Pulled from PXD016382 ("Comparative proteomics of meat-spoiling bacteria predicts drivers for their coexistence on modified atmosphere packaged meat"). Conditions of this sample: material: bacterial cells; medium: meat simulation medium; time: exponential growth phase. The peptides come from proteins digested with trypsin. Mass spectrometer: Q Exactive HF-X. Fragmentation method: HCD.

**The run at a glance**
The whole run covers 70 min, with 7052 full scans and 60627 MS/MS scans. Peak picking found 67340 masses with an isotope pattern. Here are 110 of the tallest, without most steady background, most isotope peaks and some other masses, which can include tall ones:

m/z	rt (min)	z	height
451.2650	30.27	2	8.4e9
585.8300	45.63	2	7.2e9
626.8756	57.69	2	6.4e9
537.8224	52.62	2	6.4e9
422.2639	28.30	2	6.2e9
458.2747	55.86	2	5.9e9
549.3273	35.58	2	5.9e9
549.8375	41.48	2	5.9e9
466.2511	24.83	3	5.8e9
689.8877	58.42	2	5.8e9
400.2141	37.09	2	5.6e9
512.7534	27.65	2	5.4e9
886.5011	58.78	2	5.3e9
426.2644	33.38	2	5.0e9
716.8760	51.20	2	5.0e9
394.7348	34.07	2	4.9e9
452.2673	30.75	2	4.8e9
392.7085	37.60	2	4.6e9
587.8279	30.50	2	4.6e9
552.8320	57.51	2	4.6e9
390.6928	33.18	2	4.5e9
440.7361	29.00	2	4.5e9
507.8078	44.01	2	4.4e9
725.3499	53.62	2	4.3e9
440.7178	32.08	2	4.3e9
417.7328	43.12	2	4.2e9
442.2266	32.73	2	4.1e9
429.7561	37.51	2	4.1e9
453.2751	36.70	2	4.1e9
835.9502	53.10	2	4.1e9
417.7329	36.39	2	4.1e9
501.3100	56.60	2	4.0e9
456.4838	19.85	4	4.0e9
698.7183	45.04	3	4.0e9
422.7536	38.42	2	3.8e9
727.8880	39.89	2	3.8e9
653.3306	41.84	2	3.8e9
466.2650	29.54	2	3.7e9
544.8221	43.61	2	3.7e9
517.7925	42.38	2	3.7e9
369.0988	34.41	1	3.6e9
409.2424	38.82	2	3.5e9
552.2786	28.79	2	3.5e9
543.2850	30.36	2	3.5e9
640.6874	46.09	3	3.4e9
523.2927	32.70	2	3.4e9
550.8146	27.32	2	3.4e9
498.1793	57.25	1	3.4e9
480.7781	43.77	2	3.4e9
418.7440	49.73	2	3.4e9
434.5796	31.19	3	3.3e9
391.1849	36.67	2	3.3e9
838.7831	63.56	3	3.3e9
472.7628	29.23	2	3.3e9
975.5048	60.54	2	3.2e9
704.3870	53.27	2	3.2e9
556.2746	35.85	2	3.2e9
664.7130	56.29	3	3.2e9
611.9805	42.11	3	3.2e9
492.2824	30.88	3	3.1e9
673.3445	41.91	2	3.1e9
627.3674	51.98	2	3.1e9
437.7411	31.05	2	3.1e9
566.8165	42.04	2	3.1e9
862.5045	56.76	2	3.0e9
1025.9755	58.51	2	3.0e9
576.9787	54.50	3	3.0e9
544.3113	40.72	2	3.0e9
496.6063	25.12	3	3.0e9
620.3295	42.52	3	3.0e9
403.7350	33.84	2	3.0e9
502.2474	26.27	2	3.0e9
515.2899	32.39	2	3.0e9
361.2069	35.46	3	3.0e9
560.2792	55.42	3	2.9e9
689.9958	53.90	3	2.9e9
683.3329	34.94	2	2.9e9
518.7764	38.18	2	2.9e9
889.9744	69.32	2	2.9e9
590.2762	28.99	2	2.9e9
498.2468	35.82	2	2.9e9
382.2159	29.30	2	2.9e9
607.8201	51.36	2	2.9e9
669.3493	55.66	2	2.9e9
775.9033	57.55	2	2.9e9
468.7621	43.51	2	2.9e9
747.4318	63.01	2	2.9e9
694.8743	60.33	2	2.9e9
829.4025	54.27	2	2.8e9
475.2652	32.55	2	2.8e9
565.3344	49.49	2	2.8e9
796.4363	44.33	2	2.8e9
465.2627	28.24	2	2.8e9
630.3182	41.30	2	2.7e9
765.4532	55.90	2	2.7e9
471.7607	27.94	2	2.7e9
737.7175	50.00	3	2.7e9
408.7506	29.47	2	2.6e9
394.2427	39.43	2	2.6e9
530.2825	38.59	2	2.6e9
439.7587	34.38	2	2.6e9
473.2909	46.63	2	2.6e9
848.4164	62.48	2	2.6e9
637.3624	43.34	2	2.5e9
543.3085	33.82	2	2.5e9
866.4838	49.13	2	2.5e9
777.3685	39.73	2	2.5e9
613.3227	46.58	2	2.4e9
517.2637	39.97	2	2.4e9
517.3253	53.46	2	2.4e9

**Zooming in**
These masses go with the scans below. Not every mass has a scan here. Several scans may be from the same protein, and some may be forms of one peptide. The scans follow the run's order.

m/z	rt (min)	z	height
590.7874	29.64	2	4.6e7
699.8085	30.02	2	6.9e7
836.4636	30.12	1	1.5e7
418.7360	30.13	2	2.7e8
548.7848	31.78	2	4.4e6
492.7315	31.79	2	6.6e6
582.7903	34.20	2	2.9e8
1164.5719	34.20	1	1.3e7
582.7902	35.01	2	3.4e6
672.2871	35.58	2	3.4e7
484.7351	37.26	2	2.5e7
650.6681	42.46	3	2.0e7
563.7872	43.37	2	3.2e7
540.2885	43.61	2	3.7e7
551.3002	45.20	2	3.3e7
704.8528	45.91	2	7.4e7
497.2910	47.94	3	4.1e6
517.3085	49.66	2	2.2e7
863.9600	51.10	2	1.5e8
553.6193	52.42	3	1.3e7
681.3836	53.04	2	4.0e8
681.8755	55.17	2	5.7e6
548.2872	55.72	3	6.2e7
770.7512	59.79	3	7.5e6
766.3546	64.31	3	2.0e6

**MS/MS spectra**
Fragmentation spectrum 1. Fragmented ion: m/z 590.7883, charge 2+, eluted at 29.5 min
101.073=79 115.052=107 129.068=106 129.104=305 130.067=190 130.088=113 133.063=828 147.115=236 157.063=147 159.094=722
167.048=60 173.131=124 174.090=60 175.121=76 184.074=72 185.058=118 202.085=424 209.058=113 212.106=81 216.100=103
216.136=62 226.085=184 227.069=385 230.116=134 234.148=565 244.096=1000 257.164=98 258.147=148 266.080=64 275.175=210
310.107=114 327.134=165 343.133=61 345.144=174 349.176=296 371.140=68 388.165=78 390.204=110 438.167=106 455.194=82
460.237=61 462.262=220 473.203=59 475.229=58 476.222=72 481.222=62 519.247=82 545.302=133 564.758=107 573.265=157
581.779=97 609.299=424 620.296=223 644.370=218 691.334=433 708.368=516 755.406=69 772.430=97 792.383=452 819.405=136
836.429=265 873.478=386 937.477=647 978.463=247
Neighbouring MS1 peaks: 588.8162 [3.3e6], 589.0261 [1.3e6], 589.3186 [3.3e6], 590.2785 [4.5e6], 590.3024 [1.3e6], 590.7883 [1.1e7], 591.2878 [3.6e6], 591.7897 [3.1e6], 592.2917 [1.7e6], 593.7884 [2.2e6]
Peak labels: y1 at 147.115 | y2 at 234.148 | y3 at 349.176 | y4 at 462.262 | y5 at 609.299 | y6 at 708.368 | y7 at 836.429 | y8 at 937.477 | b2 at 244.096 | b3 at 345.144 | b4 at 473.203 | y1-18 at 129.104 | y1-17 at 130.088 | y2-18 at 216.136 | y5-64 at 545.302 | y6-64 at 644.370 | y7-64 at 772.430 | y7-17 at 819.405 | y8-64 at 873.478 | y8-18^2 at 460.237 | b2-18 at 226.085 | b2-17 at 227.069 | b3-18 at 327.134 | b4-18 at 455.194 | a2 at 216.100 | precursor-18^2 at 581.779 | int(QT-18) at 212.106 | int(QT) at 230.116 | int(VM(ox)ID) at 475.229 | int(TQVM(ox)) at 476.222 | imm. Q at 101.073
Plausible peptides:
- DQTQVM(ox)IDSK - 0.99
From: DUF2969 family protein (KII88_08630, A0AB35G181)

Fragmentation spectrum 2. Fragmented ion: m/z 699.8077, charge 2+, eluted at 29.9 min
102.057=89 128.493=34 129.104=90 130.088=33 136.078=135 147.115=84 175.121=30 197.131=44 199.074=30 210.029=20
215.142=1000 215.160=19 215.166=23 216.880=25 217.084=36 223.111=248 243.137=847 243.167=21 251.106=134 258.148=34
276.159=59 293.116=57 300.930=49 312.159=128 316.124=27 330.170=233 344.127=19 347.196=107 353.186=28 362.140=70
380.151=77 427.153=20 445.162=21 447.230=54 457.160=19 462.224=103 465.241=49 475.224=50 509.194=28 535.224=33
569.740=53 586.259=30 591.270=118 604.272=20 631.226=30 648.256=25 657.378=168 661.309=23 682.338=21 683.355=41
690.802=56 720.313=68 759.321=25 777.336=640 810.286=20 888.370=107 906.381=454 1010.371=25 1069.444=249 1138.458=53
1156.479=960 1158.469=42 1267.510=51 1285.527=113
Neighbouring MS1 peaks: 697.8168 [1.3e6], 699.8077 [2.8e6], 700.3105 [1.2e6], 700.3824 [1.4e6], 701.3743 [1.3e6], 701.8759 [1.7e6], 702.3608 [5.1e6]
Peak labels: y1 at 147.115 | y2 at 276.159 | y3 at 347.196 | y4 at 462.224 | y5 at 591.270 | y6 at 720.313 | y7 at 777.336 | y8 at 906.381 | y9 at 1069.444 | y9^2 at 535.224 | y10 at 1156.479 | y11 at 1285.527 | b2 at 243.137 | b3 at 330.170 | y1-18 at 129.104 | y1-17 at 130.088 | y2-18 at 258.148 | y7-18 at 759.321 | y8-18 at 888.370 | y10-18 at 1138.458 | y10-18^2 at 569.740 | y11-18 at 1267.510 | b3-18 at 312.159 | b4-18 at 475.224 | b5-18 at 604.272 | a2 at 215.142 | precursor-18^2 at 690.802 | int(ES-18) at 199.074 | int(ES) at 217.084 | int(SY-28) at 223.111 | int(SY) at 251.106 | int(YE) at 293.116 | int(ESY-18) at 362.140 | int(ESY) at 380.151 | int(EGEE) at 445.162 | int(ESYE) at 509.194 | imm. E at 102.057 | imm. Y at 136.078
Plausible peptides:
- LESYEGEEDAEK - 0.99
From: ABC-type quaternary amine transporter (KII88_06625, A0AB35G0B2)

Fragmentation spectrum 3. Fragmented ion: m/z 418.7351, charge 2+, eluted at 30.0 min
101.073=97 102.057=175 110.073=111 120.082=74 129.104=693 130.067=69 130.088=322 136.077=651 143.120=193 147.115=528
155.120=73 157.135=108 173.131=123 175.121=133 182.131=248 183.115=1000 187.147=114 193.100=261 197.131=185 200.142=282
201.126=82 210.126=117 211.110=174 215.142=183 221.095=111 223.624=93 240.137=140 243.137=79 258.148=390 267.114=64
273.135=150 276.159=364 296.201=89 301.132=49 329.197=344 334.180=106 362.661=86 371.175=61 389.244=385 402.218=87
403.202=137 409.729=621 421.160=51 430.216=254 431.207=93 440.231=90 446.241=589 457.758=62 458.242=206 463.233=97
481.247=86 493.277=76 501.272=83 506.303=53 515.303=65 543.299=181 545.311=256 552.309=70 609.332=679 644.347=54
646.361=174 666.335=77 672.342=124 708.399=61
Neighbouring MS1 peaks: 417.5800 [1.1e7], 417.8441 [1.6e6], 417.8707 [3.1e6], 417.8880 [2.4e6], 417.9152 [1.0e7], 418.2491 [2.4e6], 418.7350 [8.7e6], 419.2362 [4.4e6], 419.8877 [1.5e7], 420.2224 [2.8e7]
Peak labels: y1 at 147.115 | y2 at 276.159 | y3 at 389.244 | y4 at 552.309 | y5 at 609.332 | y6 at 708.399 | y1-18 at 129.104 | y1-17 at 130.088 | y2-18 at 258.148 | b2-18 at 210.126 | b2-17 at 211.110 | b4-18 at 430.216 | b5-18 at 543.299 | b6-18 at 672.342 | a1 at 101.073 | a2 at 200.142 | precursor-18^2 at 409.729 | int(GY-28) at 193.100 | int(IE-28) at 215.142 | int(GY) at 221.095 | int(IE) at 243.137 | int(GYI) at 334.180 | imm. E at 102.057 | imm. Y at 136.077
Plausible peptides:
- QVGYIEK - 0.99
From: DUF2969 family protein (KII88_08630, A0AB35G181)

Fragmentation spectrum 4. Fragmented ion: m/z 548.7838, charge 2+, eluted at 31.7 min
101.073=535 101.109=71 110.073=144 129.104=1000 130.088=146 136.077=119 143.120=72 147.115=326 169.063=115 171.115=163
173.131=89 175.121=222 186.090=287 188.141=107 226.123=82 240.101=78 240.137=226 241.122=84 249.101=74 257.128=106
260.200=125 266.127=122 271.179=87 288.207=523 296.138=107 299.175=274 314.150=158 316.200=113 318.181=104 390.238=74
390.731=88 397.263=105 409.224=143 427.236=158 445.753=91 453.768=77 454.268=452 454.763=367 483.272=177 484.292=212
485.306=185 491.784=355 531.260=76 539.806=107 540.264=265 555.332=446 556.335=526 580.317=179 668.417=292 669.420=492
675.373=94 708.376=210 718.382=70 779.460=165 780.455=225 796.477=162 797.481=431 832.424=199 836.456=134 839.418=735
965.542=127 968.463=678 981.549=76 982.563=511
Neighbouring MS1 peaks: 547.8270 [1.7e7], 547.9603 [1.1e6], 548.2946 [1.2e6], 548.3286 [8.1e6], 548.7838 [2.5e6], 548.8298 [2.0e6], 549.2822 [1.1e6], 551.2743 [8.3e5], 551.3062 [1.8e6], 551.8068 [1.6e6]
Peak labels: y1 at 175.121 | y2 at 288.207 | y4 at 580.317 | y5 at 708.376 | y6 at 839.418 | y7 at 968.463 | y2-17 at 271.179 | b2-18 at 240.137 | b2-17 at 241.122 | a1 at 101.109 | imm. Q at 101.073 | imm. Y at 136.077
Plausible peptides:
- KEMQYELR - 0.99
From: ABC-type quaternary amine transporter (KII88_06625, A0AB35G0B2)
Likely interfering peptide: IGQQIASHIK, charge 2, m/z 547.83; its peaks: y1 at 147.115 | b2 at 171.115 | y2 at 260.200 | b3 at 299.175 | y3 at 397.263 | b4 at 427.236 | y4 at 484.292 | y5 at 555.332 | y6 at 668.417 | y7 at 796.477

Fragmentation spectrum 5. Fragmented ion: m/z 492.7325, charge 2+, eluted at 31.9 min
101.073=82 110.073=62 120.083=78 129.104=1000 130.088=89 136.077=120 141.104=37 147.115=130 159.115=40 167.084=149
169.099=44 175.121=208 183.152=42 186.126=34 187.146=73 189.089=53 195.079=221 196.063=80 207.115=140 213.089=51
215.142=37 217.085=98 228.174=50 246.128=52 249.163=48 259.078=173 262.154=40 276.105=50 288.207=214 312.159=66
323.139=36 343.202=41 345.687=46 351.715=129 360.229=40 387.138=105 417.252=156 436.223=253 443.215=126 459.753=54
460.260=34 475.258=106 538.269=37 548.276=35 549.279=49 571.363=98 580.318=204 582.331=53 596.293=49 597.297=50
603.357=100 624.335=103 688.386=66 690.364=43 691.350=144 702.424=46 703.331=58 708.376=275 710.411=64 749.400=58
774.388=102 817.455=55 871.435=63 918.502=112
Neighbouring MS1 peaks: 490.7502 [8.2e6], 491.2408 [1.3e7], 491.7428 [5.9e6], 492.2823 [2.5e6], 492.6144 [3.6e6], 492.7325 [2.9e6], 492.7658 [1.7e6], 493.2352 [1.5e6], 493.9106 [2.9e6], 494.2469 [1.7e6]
Compared with scan 4, the neutral mass is about 112.10 Da lighter. Recurring here: scan 4's y1, y2, y4 and y5.
Peak labels: y1 at 175.121 | y2 at 288.207 | y3 at 417.252 | y4 at 580.318 | y5 at 708.376 | y5-18 at 690.364 | y5-17 at 691.350 | y5-18^2 at 345.687 | b2-64 at 213.089 | b2-18 at 259.078 | b3-18 at 387.138 | imm. Q at 101.073 | imm. Y at 136.077
Plausible peptides:
- EM(ox)QYELR - 0.99
From: ABC-type quaternary amine transporter (KII88_06625, A0AB35G0B2)
Likely interfering peptide: VKDTITDVKDNVK, charge 3, m/z 492.28; its peaks: y1 at 147.115 | b2 at 228.174 | b3 at 343.202 | y3 at 360.229 | y4 at 475.258 | y5 at 603.357 | y6 at 702.424 | y7 at 817.455 | y8 at 918.502

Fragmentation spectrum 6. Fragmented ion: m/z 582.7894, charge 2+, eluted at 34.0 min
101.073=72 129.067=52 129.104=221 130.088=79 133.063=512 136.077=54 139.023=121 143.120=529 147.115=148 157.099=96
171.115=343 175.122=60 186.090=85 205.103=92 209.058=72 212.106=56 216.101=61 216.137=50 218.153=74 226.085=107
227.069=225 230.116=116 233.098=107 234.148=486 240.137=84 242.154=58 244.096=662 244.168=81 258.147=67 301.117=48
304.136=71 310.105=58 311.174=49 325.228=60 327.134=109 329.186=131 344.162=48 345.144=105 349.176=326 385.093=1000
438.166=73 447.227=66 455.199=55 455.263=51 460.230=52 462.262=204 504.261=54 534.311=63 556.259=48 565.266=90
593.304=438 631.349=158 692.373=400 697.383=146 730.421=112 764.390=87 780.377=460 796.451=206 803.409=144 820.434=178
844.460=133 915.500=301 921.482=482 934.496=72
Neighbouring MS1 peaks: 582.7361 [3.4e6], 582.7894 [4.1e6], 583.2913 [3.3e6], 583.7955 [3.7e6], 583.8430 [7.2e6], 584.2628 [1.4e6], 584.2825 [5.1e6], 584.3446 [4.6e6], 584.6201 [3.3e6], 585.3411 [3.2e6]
Relative to scan 1, this peptide measures about 16.00 Da lighter. The peaks in common include that scan's b2, b3, y1, y2, y3 and y4. Moved by the same mass: that scan's y5 to 593.304, y6 to 692.373, y7 to 820.434, y8 to 921.482.
Peak labels: y1 at 147.115 | y2 at 234.148 | y3 at 349.176 | y4 at 462.262 | y5 at 593.304 | y6 at 692.373 | y7 at 820.434 | y8 at 921.482 | b2 at 244.096 | b3 at 345.144 | y1-18 at 129.104 | y1-17 at 130.088 | y2-18 at 216.137 | y7-17 at 803.409 | b2-18 at 226.085 | b2-17 at 227.069 | b3-18 at 327.134 | b4-18 at 455.199 | a2 at 216.101 | int(TQV-18) at 311.174 | int(TQV) at 329.186 | int(TQVM) at 460.230 | imm. Q at 101.073
Plausible peptides:
- DQTQVMIDSK - 0.99
From: DUF2969 family protein (KII88_08630, A0AB35G181)

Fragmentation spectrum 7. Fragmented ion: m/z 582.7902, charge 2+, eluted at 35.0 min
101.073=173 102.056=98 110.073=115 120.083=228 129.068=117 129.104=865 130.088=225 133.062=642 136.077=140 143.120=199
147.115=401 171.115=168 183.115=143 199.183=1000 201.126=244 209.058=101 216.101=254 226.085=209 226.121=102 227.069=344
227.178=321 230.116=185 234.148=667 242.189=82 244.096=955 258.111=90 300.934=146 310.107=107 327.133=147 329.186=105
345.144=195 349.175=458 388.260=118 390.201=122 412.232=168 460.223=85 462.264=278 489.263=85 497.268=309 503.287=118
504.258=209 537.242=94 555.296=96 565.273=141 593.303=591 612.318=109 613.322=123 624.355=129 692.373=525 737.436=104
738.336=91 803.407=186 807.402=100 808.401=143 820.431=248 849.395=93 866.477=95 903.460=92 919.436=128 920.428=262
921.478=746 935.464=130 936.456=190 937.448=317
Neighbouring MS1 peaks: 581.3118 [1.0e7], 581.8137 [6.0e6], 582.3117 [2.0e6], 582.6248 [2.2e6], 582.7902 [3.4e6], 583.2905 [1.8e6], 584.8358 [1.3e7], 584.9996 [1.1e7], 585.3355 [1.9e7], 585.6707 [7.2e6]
The same precursor as scan 6. The peaks in common include scan 6's y1, y2, y3, y4, y5, y6, y7 and y8.
Peak labels: y1 at 147.115 | y2 at 234.148 | y3 at 349.175 | y4 at 462.264 | y5 at 593.303 | y6 at 692.373 | y7 at 820.431 | y8 at 921.478 | b2 at 244.096 | b3 at 345.144 | y1-18 at 129.104 | y1-17 at 130.088 | y7-17 at 803.407 | b2-18 at 226.085 | b2-17 at 227.069 | b3-18 at 327.133 | a2 at 216.101 | int(QT) at 230.116 | int(TQV) at 329.186 | imm. Q at 101.073
Plausible peptides:
- DQTQVMIDSK - 0.99
From: DUF2969 family protein (KII88_08630, A0AB35G181)

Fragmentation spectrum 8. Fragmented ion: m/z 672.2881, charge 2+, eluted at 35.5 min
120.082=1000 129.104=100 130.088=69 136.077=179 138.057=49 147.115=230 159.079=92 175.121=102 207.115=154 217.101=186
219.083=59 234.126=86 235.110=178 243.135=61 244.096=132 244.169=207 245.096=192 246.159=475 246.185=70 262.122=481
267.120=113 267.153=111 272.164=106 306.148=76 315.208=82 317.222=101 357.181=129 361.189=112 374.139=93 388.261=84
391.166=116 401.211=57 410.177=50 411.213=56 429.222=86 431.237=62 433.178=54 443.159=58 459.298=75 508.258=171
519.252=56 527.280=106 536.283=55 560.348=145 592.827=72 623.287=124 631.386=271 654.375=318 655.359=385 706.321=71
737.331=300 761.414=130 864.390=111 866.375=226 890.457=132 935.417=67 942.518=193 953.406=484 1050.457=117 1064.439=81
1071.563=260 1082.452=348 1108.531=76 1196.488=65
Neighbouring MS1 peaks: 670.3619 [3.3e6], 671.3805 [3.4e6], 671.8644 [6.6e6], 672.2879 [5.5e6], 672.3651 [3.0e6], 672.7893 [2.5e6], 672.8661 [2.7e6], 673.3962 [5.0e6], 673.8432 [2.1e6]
Peak labels: y1 at 175.121 | y2 at 246.159 | y3 at 361.189 | y4 at 508.258 | y5 at 623.287 | y6 at 737.331 | y7 at 866.375 | y8 at 953.406 | y9 at 1082.452 | y10 at 1196.488 | b2 at 262.122 | b3 at 391.166 | y9-18 at 1064.439 | b2-17 at 245.096 | b3-17 at 374.139 | a2 at 234.126 | int(NE) at 244.096 | imm. F at 120.082
Plausible peptides:
- FNESENDFDAR - 0.99
From: ABC-type quaternary amine transporter (KII88_06625, A0AB35G0B2)
Likely interfering peptide: YAAM(ox)EGVDETIK, charge 2, m/z 671.82; its peaks: y1 at 147.115 | b2 at 235.110 | b3 at 306.148 | y7 at 761.414 | y8 at 890.457 | y10 at 1108.531

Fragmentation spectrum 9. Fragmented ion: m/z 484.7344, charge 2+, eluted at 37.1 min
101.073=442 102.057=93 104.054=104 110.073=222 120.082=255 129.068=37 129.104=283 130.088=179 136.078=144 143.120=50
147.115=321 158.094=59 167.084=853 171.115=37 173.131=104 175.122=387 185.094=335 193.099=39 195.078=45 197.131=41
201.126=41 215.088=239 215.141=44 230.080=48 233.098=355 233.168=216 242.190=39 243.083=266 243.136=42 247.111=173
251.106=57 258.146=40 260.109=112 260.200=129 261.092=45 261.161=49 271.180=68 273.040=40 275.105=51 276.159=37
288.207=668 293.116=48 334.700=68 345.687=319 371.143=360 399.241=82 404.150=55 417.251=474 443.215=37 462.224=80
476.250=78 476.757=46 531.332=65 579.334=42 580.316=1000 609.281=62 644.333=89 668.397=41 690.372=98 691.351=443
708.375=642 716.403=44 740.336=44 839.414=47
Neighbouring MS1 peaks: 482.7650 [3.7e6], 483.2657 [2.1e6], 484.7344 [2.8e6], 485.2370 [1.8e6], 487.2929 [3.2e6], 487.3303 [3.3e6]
Compared with scan 5, the neutral mass is about 16.00 Da lighter. Shared peaks include scan 5's y1, y2, y3, y4 and y5.
Peak labels: y1 at 175.122 | y2 at 288.207 | y3 at 417.251 | y4 at 580.316 | y5 at 708.375 | y6 at 839.414 | b2 at 261.092 | y1-17 at 158.094 | y2-17 at 271.180 | y3-18 at 399.241 | y5-18 at 690.372 | y5-17 at 691.351 | y5-18^2 at 345.687 | b2-18 at 243.083 | b3-18 at 371.143 | a1 at 102.057 | a2 at 233.098 | int(EL-28) at 215.141 | int(EL) at 243.136 | int(MQ) at 260.109 | int(YE-18) at 275.105 | int(YE) at 293.116 | imm. Q at 101.073 | imm. M at 104.054 | imm. Y at 136.078
Plausible peptides:
- EMQYELR - 0.99
From: ABC-type quaternary amine transporter (KII88_06625, A0AB35G0B2)

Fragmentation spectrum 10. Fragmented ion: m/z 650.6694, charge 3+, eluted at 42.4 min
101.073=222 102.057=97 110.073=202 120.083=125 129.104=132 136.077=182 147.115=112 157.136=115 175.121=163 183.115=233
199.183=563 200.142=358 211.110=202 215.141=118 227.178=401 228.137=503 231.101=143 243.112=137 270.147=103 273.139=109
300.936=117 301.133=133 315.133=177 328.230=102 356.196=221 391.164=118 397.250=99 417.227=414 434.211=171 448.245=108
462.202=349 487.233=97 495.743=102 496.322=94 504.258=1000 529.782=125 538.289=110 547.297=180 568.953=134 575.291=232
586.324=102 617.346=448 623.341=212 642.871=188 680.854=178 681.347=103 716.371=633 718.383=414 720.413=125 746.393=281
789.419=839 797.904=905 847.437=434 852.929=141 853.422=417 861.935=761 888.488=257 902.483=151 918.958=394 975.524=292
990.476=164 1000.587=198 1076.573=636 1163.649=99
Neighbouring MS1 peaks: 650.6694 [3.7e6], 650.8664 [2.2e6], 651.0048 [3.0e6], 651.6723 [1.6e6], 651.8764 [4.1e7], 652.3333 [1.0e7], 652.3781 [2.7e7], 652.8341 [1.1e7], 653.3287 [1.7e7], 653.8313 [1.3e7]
Peak labels: y1 at 175.121 | y4 at 417.227 | y5 at 504.258 | y6 at 617.346 | y7 at 746.393 | y8 at 847.437 | y11^2 at 623.341 | y12^2 at 680.854 | y13^2 at 716.371 | y14^2 at 797.904 | y15^2 at 861.935 | y16^2 at 918.958 | b2 at 228.137 | b3 at 356.196 | b8 at 990.476 | b8^2 at 495.743 | y5-17 at 487.233 | y15-18^2 at 852.929 | y15-17^2 at 853.422 | b2-17 at 211.110 | a2 at 200.142 | int(IT) at 215.141 | int(TE) at 231.101 | int(NQ) at 243.112 | imm. Q at 101.073 | imm. E at 102.057 | imm. Y at 136.077
Plausible peptides:
- LNQYADREITELSGGQR - 0.99
From: ABC-type quaternary amine transporter (KII88_06625, A0AB35G0B2)

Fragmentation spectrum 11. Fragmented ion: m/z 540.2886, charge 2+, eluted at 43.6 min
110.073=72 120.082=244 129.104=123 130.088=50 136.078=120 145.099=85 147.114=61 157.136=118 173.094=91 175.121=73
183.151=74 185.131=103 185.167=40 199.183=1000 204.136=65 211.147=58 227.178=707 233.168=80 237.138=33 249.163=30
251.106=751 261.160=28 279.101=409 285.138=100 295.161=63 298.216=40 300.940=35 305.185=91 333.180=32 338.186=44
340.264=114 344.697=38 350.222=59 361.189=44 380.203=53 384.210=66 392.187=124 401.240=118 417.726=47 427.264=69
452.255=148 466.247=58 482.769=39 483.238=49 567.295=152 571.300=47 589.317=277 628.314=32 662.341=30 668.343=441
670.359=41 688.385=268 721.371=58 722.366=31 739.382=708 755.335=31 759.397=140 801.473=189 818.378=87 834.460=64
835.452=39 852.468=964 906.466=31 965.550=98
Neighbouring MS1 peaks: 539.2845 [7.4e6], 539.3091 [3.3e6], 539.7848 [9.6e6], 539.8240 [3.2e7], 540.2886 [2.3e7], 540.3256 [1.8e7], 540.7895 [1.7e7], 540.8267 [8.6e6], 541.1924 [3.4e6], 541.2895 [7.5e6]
Peak labels: y1 at 147.114 | y2 at 204.136 | y3 at 305.185 | y4 at 452.255 | y5 at 589.317 | y5^2 at 295.161 | y6 at 688.385 | y6^2 at 344.697 | y7 at 801.473 | y7^2 at 401.240 | y8^2 at 482.769 | b2 at 279.101 | b3 at 392.187 | b5 at 628.314 | y1-18 at 129.104 | y1-17 at 130.088 | y5-18 at 571.300 | a2 at 251.106 | int(LVH) at 350.222 | int(VHF) at 384.210 | imm. H at 110.073 | imm. F at 120.082 | imm. Y at 136.078
Plausible peptides:
- DYLVHFTGK - 0.99
From: ABC-type quaternary amine transporter (KII88_06625, A0AB35G0B2)

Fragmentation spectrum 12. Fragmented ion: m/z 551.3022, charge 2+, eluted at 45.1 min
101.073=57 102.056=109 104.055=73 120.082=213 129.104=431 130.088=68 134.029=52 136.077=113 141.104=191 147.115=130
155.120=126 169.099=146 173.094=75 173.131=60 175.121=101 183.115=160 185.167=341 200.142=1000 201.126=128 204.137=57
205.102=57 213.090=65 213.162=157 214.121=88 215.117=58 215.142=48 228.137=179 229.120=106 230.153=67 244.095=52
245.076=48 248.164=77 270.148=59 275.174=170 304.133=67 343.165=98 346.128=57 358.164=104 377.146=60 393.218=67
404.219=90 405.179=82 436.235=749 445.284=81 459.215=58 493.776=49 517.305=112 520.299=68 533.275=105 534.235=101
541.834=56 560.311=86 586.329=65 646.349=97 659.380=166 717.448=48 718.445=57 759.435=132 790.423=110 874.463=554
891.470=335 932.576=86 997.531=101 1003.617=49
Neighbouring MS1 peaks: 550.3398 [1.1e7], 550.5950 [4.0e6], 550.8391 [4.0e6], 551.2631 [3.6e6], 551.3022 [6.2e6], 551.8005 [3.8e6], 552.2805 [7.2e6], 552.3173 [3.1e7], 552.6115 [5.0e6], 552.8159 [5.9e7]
Peak labels: y1 at 147.115 | y2 at 204.137 | y3 at 275.174 | y4 at 404.219 | y5 at 517.305 | y6 at 646.349 | y7 at 759.435 | y8 at 874.463 | b2 at 228.137 | b3 at 343.165 | y1-18 at 129.104 | y1-17 at 130.088 | a2 at 200.142 | int(DLE) at 358.164 | imm. E at 102.056
Plausible peptides:
- NIDLELEAGK - 0.99
From: ABC-type quaternary amine transporter (KII88_06625, A0AB35G0B2)

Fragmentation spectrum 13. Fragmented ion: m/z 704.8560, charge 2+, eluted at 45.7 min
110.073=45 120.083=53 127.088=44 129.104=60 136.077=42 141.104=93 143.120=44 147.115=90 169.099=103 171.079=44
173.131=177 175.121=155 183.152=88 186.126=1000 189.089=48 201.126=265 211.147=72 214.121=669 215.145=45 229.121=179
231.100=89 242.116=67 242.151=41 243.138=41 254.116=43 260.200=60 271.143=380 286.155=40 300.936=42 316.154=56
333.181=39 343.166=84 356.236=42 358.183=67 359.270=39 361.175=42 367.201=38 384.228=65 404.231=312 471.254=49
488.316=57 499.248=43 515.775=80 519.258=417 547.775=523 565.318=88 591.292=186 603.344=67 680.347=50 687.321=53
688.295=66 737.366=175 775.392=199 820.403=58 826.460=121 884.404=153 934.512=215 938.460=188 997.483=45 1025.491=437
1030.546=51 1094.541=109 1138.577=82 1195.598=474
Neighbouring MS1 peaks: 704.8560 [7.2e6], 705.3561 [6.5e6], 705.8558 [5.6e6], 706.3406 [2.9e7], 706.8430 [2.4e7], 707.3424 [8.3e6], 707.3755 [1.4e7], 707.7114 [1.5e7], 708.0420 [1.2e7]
Peak labels: y1 at 147.115 | y2 at 260.200 | y3 at 359.270 | y4 at 488.316 | y5 at 603.344 | y7 at 775.392 | y8 at 938.460 | y9 at 1025.491 | y10 at 1138.577 | y11 at 1195.598 | b2 at 214.121 | b3 at 271.143 | b4 at 384.228 | y1-18 at 129.104 | b3-17 at 254.116 | b4-17 at 367.201 | a2 at 186.126 | a4 at 356.236 | int(LS-28) at 173.131 | int(LS) at 201.126 | int(EV) at 229.121 | imm. Y at 136.077
Plausible peptides:
- NVGLSYGDDEVLK - 0.90
From: ABC-type quaternary amine transporter (KII88_06625, A0AB35G0B2)

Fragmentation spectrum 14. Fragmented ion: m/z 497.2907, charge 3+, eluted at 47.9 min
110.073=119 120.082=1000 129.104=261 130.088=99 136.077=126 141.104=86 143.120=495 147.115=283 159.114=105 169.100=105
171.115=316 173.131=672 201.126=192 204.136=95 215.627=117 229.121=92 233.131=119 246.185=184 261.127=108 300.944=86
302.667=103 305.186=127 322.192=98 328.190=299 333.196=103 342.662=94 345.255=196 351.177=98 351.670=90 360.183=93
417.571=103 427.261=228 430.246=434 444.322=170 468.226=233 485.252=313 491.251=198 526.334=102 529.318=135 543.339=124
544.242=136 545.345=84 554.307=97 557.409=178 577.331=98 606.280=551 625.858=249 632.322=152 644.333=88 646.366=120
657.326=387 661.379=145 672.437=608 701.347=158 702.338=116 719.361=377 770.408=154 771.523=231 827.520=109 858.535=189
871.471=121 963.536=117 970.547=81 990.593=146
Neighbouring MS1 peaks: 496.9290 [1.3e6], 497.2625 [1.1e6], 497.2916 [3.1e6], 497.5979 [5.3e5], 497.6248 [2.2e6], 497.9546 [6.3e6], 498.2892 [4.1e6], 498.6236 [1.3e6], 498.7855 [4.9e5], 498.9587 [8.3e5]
Peak labels: y1 at 147.115 | y2 at 246.185 | y3 at 345.255 | y3^2 at 173.131 | y4 at 444.322 | y5 at 557.409 | y6 at 672.437 | y8 at 858.535 | b4 at 485.252 | b5 at 632.322 | b6 at 719.361 | b6^2 at 360.183 | y1-18 at 129.104 | y1-17 at 130.088 | b4-17 at 468.226 | b6-18 at 701.347 | b6-18^2 at 351.177 | b6-17^2 at 351.670 | int(DL) at 229.121 | int(VDL) at 328.190 | int(VDLV) at 427.261 | imm. F at 120.082
Plausible peptides:
- KNQNFSVDLVVVK - 0.99
From: DUF2969 family protein (KII88_08630, A0AB35G181)
Likely interfering peptide: SILAHVNIDVPTGR, charge 3, m/z 497.95; its peaks: b2 at 201.126 | y4 at 430.246 | y5 at 529.318 | y8 at 871.471 | b9 at 963.536 | y9 at 970.547

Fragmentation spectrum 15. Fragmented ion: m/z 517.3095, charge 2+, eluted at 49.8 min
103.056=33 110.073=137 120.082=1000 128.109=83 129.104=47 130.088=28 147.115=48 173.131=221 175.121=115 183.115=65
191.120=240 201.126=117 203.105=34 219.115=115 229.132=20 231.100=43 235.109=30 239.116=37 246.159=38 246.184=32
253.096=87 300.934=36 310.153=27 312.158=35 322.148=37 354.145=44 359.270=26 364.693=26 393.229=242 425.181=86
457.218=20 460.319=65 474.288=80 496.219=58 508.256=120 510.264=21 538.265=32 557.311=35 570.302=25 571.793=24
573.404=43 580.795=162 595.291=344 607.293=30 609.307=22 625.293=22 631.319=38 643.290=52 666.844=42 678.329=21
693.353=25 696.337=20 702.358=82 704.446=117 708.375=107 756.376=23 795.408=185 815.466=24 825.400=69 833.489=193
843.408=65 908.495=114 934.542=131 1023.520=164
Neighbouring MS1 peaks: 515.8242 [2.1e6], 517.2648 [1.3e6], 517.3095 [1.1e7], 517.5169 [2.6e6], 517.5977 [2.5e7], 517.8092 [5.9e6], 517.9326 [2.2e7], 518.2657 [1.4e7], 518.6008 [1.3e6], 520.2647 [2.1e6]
Peak labels: y1 at 147.115 | y2 at 246.184 | y3 at 359.270 | y4 at 460.319 | y5 at 573.404 | y6 at 704.446 | y7 at 833.489 | y8 at 934.542 | b2 at 201.126 | y1-18 at 129.104 | y1-17 at 130.088 | b2-18 at 183.115 | b3-18 at 312.158 | a2 at 173.131
Plausible peptides:
- VTEMLTLVK - 0.99
From: ABC-type quaternary amine transporter (KII88_06625, A0AB35G0B2)

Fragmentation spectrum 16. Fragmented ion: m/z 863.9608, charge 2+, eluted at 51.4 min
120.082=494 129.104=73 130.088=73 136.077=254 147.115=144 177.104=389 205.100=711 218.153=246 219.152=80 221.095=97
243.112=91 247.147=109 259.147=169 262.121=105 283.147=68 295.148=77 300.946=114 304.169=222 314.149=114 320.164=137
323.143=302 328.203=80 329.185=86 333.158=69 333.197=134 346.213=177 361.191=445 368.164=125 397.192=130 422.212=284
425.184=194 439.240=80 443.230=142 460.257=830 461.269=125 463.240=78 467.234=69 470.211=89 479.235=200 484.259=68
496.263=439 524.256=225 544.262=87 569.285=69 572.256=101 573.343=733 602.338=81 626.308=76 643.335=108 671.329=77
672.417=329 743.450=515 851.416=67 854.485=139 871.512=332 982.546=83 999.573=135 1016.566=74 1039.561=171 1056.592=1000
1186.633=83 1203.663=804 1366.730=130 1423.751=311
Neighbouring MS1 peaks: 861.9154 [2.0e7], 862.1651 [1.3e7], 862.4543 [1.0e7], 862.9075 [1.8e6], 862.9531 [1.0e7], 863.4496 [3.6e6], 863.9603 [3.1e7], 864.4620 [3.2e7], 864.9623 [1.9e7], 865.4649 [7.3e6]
Peak labels: y1 at 147.115 | y2 at 218.153 | y3 at 346.213 | y4 at 460.257 | y5 at 573.343 | y6 at 672.417 | y7 at 743.450 | y8 at 871.512 | y9 at 999.573 | y10 at 1056.592 | y11 at 1203.663 | y11^2 at 602.338 | y12 at 1366.730 | y13 at 1423.751 | b2 at 205.100 | b3 at 304.169 | b4 at 361.191 | b5 at 524.256 | b6 at 671.329 | y1-18 at 129.104 | y1-17 at 130.088 | y3-18 at 328.203 | y3-17 at 329.185 | y4-17 at 443.230 | y8-17 at 854.485 | y9-17 at 982.546 | y10-17 at 1039.561 | y11-17 at 1186.633 | a2 at 177.104 | a4 at 333.197 | a5 at 496.263 | a6 at 643.335 | int(FV-28) at 219.152 | int(GY) at 221.095 | int(NQ) at 243.112 | int(FV) at 247.147 | int(GQQ) at 314.149 | int(VGY) at 320.164 | int(FGQ) at 333.158 | int(GYF) at 368.164 | int(FVGY) at 467.234 | imm. F at 120.082 | imm. Y at 136.077
Plausible peptides:
- GFVGYFGQQAVINQAK - 0.99
From: DUF2969 family protein (KII88_08630, A0AB35G181)

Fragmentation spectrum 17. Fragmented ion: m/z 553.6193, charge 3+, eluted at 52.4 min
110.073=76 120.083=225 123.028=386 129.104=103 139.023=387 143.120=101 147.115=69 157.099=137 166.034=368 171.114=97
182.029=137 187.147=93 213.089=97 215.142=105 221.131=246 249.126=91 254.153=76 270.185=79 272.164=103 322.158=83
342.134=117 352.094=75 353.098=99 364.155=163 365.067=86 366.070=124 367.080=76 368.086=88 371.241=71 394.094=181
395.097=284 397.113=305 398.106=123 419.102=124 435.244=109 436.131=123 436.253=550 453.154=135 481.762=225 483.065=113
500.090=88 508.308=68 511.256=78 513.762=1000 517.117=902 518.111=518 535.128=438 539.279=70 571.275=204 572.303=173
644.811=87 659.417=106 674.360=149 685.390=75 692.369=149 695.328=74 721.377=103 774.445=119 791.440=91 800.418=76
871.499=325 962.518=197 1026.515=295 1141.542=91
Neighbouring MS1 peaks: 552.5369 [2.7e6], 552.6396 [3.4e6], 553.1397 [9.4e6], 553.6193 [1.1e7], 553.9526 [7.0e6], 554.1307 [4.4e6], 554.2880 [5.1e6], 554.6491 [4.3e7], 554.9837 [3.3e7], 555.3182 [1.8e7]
Peak labels: y2 at 322.158 | y3 at 435.244 | y4 at 572.303 | y5 at 685.390 | y6 at 800.418 | y8 at 1026.515 | y8^2 at 513.762 | y9 at 1141.542 | y9^2 at 571.275 | y10^2 at 644.811 | b2 at 157.099 | b3 at 270.185 | y4-64 at 508.308 | y8-64 at 962.518 | y8-64^2 at 481.762 | y9-64^2 at 539.279 | a2 at 129.104 | int(GLT-18) at 254.153 | int(GLT) at 272.164 | int(DPE) at 342.134 | int(TFD) at 364.155 | imm. H at 110.073 | imm. F at 120.083
Plausible peptides:
- VGLTFDPEDIHIM(ox)R - 0.99
From: ABC-type quaternary amine transporter (KII88_06625, A0AB35G0B2)

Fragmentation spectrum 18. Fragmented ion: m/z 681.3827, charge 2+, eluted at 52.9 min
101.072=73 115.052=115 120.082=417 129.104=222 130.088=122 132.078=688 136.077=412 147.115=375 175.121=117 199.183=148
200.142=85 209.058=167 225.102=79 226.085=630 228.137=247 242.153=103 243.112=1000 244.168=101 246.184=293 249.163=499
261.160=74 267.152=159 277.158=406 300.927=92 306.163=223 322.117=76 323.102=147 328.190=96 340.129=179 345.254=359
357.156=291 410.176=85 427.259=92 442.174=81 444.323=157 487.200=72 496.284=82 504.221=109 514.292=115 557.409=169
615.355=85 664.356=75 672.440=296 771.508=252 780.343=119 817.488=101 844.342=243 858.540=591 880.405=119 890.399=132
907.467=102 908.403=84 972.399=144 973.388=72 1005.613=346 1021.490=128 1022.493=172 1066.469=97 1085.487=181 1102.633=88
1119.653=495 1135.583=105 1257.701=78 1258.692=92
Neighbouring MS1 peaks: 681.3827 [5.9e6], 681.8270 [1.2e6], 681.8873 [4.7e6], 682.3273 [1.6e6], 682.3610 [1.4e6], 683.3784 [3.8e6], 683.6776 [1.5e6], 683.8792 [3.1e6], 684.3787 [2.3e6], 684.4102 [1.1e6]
Relative to scan 14, the neutral mass is about 128.10 Da lighter. The peaks in common include that scan's y1, y2, y3, y4, y5, y6 and y8. Moved by the same mass: that scan's b4 to 357.156 (b3 here).
Peak labels: y1 at 147.115 | y2 at 246.184 | y3 at 345.254 | y4 at 444.323 | y5 at 557.409 | y6 at 672.440 | y7 at 771.508 | y8 at 858.540 | y9 at 1005.613 | y10 at 1119.653 | b2 at 243.112 | b3 at 357.156 | y1-18 at 129.104 | y1-17 at 130.088 | y10-17 at 1102.633 | y11-18^2 at 615.355 | b2-18 at 225.102 | b2-17 at 226.085 | b3-17 at 340.129 | b4-17 at 487.200 | int(VDL) at 328.190 | int(VDLV) at 427.259 | imm. Q at 101.072 | imm. F at 120.082
Plausible peptides:
- NQNFSVDLVVVK - 0.99
From: DUF2969 family protein (KII88_08630, A0AB35G181)

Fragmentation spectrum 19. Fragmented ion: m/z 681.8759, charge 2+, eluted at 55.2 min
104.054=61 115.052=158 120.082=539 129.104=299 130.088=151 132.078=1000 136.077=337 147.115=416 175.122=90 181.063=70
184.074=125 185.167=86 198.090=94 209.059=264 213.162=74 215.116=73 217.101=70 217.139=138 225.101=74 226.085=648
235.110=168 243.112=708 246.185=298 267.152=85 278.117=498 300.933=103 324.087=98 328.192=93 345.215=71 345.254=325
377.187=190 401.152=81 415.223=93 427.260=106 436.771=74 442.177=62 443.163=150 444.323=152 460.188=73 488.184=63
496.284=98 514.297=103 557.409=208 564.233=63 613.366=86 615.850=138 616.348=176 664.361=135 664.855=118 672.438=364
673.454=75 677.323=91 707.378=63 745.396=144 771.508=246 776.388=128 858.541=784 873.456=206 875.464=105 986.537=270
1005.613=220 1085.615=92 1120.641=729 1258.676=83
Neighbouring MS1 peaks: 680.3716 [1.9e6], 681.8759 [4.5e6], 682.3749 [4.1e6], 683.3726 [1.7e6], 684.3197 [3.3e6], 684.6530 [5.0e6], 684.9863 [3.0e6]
Against scan 18, this peptide measures about 0.99 Da heavier. Recurring here: scan 18's y2, y3, y4, y5, y6, y7, y8 and y9. Shifted by that mass: scan 18's y10 to 1120.641.
Peak labels: y1 at 147.115 | y2 at 246.185 | y3 at 345.254 | y4 at 444.323 | y5 at 557.409 | y6 at 672.438 | y7 at 771.508 | y8 at 858.541 | y9 at 1005.613 | y10 at 1120.641 | b2 at 243.112 | y1-18 at 129.104 | y1-17 at 130.088 | y11-18^2 at 615.850 | b2-18 at 225.101 | b2-17 at 226.085 | b4-17 at 488.184 | a2 at 215.116 | int(LV-28) at 185.167 | int(LV) at 213.162 | int(FS-18) at 217.101 | int(FS) at 235.110 | int(VDL) at 328.192 | int(SVDL) at 415.223 | int(VDLV) at 427.260 | imm. F at 120.082 | y11-18^2+i at 616.348
Plausible peptides:
- NQN(deam)FSVDLVVVK - 0.99
From: DUF2969 family protein (KII88_08630, A0AB35G181)

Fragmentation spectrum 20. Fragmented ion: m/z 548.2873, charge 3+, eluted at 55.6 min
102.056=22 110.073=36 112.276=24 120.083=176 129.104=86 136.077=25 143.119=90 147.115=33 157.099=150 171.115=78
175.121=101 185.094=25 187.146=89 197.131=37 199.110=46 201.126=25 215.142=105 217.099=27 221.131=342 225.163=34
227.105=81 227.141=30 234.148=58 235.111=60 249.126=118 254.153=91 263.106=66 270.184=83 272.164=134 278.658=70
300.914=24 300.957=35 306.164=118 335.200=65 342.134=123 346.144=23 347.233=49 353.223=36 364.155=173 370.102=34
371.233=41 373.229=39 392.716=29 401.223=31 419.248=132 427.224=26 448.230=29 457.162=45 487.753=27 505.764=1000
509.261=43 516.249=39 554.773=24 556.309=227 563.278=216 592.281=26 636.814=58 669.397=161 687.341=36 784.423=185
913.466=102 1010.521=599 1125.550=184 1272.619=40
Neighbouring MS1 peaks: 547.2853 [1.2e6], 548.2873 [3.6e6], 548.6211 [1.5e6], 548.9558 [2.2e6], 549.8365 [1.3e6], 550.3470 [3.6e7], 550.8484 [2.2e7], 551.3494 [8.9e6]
Against scan 17, the neutral mass is about 16.00 Da lighter. Recurring here: that scan's b2 and b3. Shifted by that mass: scan 17's y2 to 306.164, y3 to 419.248, y4 to 556.309, y5 to 669.397, y6 to 784.423.
Peak labels: y1 at 175.121 | y2 at 306.164 | y3 at 419.248 | y4 at 556.309 | y4^2 at 278.658 | y5 at 669.397 | y5^2 at 335.200 | y6 at 784.423 | y6^2 at 392.716 | y7 at 913.466 | y8 at 1010.521 | y8^2 at 505.764 | y9 at 1125.550 | y9^2 at 563.278 | y10 at 1272.619 | y10^2 at 636.814 | y11^2 at 687.341 | b2 at 157.099 | b3 at 270.184 | b4 at 371.233 | y7-18^2 at 448.230 | b4-18 at 353.223 | a2 at 129.104 | int(GL-28) at 143.119 | int(GL) at 171.115 | int(LT-28) at 187.146 | int(LT-18) at 197.131 | int(PE-28) at 199.110 | int(LT) at 215.142 | int(TF-28) at 221.131 | int(PE) at 227.105 | int(FD-28) at 235.111 | int(TF) at 249.126 | int(GLT-18) at 254.153 | int(FD) at 263.106 | int(GLT) at 272.164 | int(DPE) at 342.134 | int(TFD-18) at 346.144 | int(TFD) at 364.155 | int(DPED) at 457.162 | int(PEDIH) at 592.281 | imm. E at 102.056 | imm. H at 110.073 | imm. F at 120.083
Plausible peptides:
- VGLTFDPEDIHIMR - 0.99
From: ABC-type quaternary amine transporter (KII88_06625, A0AB35G0B2)

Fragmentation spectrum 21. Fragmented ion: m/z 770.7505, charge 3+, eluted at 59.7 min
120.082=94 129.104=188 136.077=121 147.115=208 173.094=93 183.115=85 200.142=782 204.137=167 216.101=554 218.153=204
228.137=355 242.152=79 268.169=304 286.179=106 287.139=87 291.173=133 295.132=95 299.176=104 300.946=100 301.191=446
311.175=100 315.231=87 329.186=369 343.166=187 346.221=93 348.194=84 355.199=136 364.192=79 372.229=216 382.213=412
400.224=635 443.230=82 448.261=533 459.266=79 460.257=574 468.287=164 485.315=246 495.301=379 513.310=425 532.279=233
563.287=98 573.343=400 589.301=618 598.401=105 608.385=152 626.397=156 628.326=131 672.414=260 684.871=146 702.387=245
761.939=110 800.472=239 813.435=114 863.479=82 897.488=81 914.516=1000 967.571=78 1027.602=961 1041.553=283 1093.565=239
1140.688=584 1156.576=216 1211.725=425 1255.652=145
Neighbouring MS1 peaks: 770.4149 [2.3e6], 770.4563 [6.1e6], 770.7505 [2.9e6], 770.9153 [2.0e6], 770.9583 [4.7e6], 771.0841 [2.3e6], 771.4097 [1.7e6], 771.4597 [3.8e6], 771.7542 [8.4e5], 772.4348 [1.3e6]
Peak labels: y1 at 147.115 | y2 at 204.137 | y3 at 291.173 | y4 at 348.194 | y6 at 532.279 | y7 at 589.301 | y8 at 702.387 | y20^2 at 1041.553 | b2 at 228.137 | b3 at 343.166 | y1-18 at 129.104 | a2 at 200.142 | int(LGP) at 268.169 | int(LGPS) at 355.199 | imm. F at 120.082 | imm. Y at 136.077
Plausible peptides:
- NIDLELEAGKFYTLLGPSGSGK picked at isotope +1 - 0.90
From: ABC-type quaternary amine transporter (KII88_06625, A0AB35G0B2)

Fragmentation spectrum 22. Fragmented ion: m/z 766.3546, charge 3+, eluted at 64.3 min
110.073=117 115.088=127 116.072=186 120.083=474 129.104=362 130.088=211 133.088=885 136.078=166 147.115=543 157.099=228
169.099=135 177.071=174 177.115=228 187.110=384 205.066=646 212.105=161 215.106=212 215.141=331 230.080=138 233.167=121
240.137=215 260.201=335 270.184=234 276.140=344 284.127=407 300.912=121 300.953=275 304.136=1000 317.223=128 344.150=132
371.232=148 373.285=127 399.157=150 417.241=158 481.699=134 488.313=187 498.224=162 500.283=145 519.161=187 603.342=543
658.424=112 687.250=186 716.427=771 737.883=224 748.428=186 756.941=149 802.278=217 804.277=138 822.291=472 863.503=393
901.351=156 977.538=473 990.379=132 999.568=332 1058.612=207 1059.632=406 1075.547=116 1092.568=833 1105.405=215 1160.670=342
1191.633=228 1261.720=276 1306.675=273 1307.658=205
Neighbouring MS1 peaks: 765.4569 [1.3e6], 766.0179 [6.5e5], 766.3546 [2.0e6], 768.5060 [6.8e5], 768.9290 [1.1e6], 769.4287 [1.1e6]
Peak labels: no assignments
Plausible peptides: no confident match

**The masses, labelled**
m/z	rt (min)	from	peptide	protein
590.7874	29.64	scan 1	DQTQVM(ox)IDSK	DUF2969 family protein (A0AB35G181)
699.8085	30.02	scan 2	LESYEGEEDAEK	ABC-type quaternary amine transporter (A0AB35G0B2)
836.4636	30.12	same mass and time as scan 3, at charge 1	QVGYIEK	DUF2969 family protein (A0AB35G181)
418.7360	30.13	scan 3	QVGYIEK	DUF2969 family protein (A0AB35G181)
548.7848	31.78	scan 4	KEMQYELR	ABC-type quaternary amine transporter (A0AB35G0B2)
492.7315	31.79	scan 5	EM(ox)QYELR	ABC-type quaternary amine transporter (A0AB35G0B2)
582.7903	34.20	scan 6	DQTQVMIDSK	DUF2969 family protein (A0AB35G181)
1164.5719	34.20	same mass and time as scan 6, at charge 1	DQTQVMIDSK	DUF2969 family protein (A0AB35G181)
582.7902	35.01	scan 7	DQTQVMIDSK	DUF2969 family protein (A0AB35G181)
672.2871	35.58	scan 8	FNESENDFDAR	ABC-type quaternary amine transporter (A0AB35G0B2)
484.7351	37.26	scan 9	EMQYELR	ABC-type quaternary amine transporter (A0AB35G0B2)
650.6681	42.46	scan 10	LNQYADREITELSGGQR	ABC-type quaternary amine transporter (A0AB35G0B2)
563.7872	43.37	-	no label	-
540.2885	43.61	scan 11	DYLVHFTGK	ABC-type quaternary amine transporter (A0AB35G0B2)
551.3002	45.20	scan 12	NIDLELEAGK	ABC-type quaternary amine transporter (A0AB35G0B2)
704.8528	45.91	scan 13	NVGLSYGDDEVLK	ABC-type quaternary amine transporter (A0AB35G0B2)
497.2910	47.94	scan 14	KNQNFSVDLVVVK	DUF2969 family protein (A0AB35G181)
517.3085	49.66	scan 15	VTEMLTLVK	ABC-type quaternary amine transporter (A0AB35G0B2)
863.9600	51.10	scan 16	GFVGYFGQQAVINQAK	DUF2969 family protein (A0AB35G181)
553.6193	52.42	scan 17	VGLTFDPEDIHIM(ox)R	ABC-type quaternary amine transporter (A0AB35G0B2)
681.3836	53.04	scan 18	NQNFSVDLVVVK	DUF2969 family protein (A0AB35G181)
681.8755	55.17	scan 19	NQN(deam)FSVDLVVVK	DUF2969 family protein (A0AB35G181)
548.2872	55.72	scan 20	VGLTFDPEDIHIMR	ABC-type quaternary amine transporter (A0AB35G0B2)
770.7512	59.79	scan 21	NIDLELEAGKFYTLLGPSGSGK picked at isotope +1	ABC-type quaternary amine transporter (A0AB35G0B2)
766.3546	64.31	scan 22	no label	-

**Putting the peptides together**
- Scans 1, 3, 6, 7, 14, 16, 18 and 19: 5 peptides of DUF2969 family protein (KII88_08630, A0AB35G181). These scans cover residues 4-33 and 37-52 of its 69 residues.
- Scans 2, 4, 5, 8, 9, 10, 11, 12, 13, 15, 17, 20 and 21: 11 peptides of ABC-type quaternary amine transporter (KII88_06625, A0AB35G0B2). These scans cover residues 13-47, 119-144, 175-182, 252-260 and 334-370 of its 370 residues.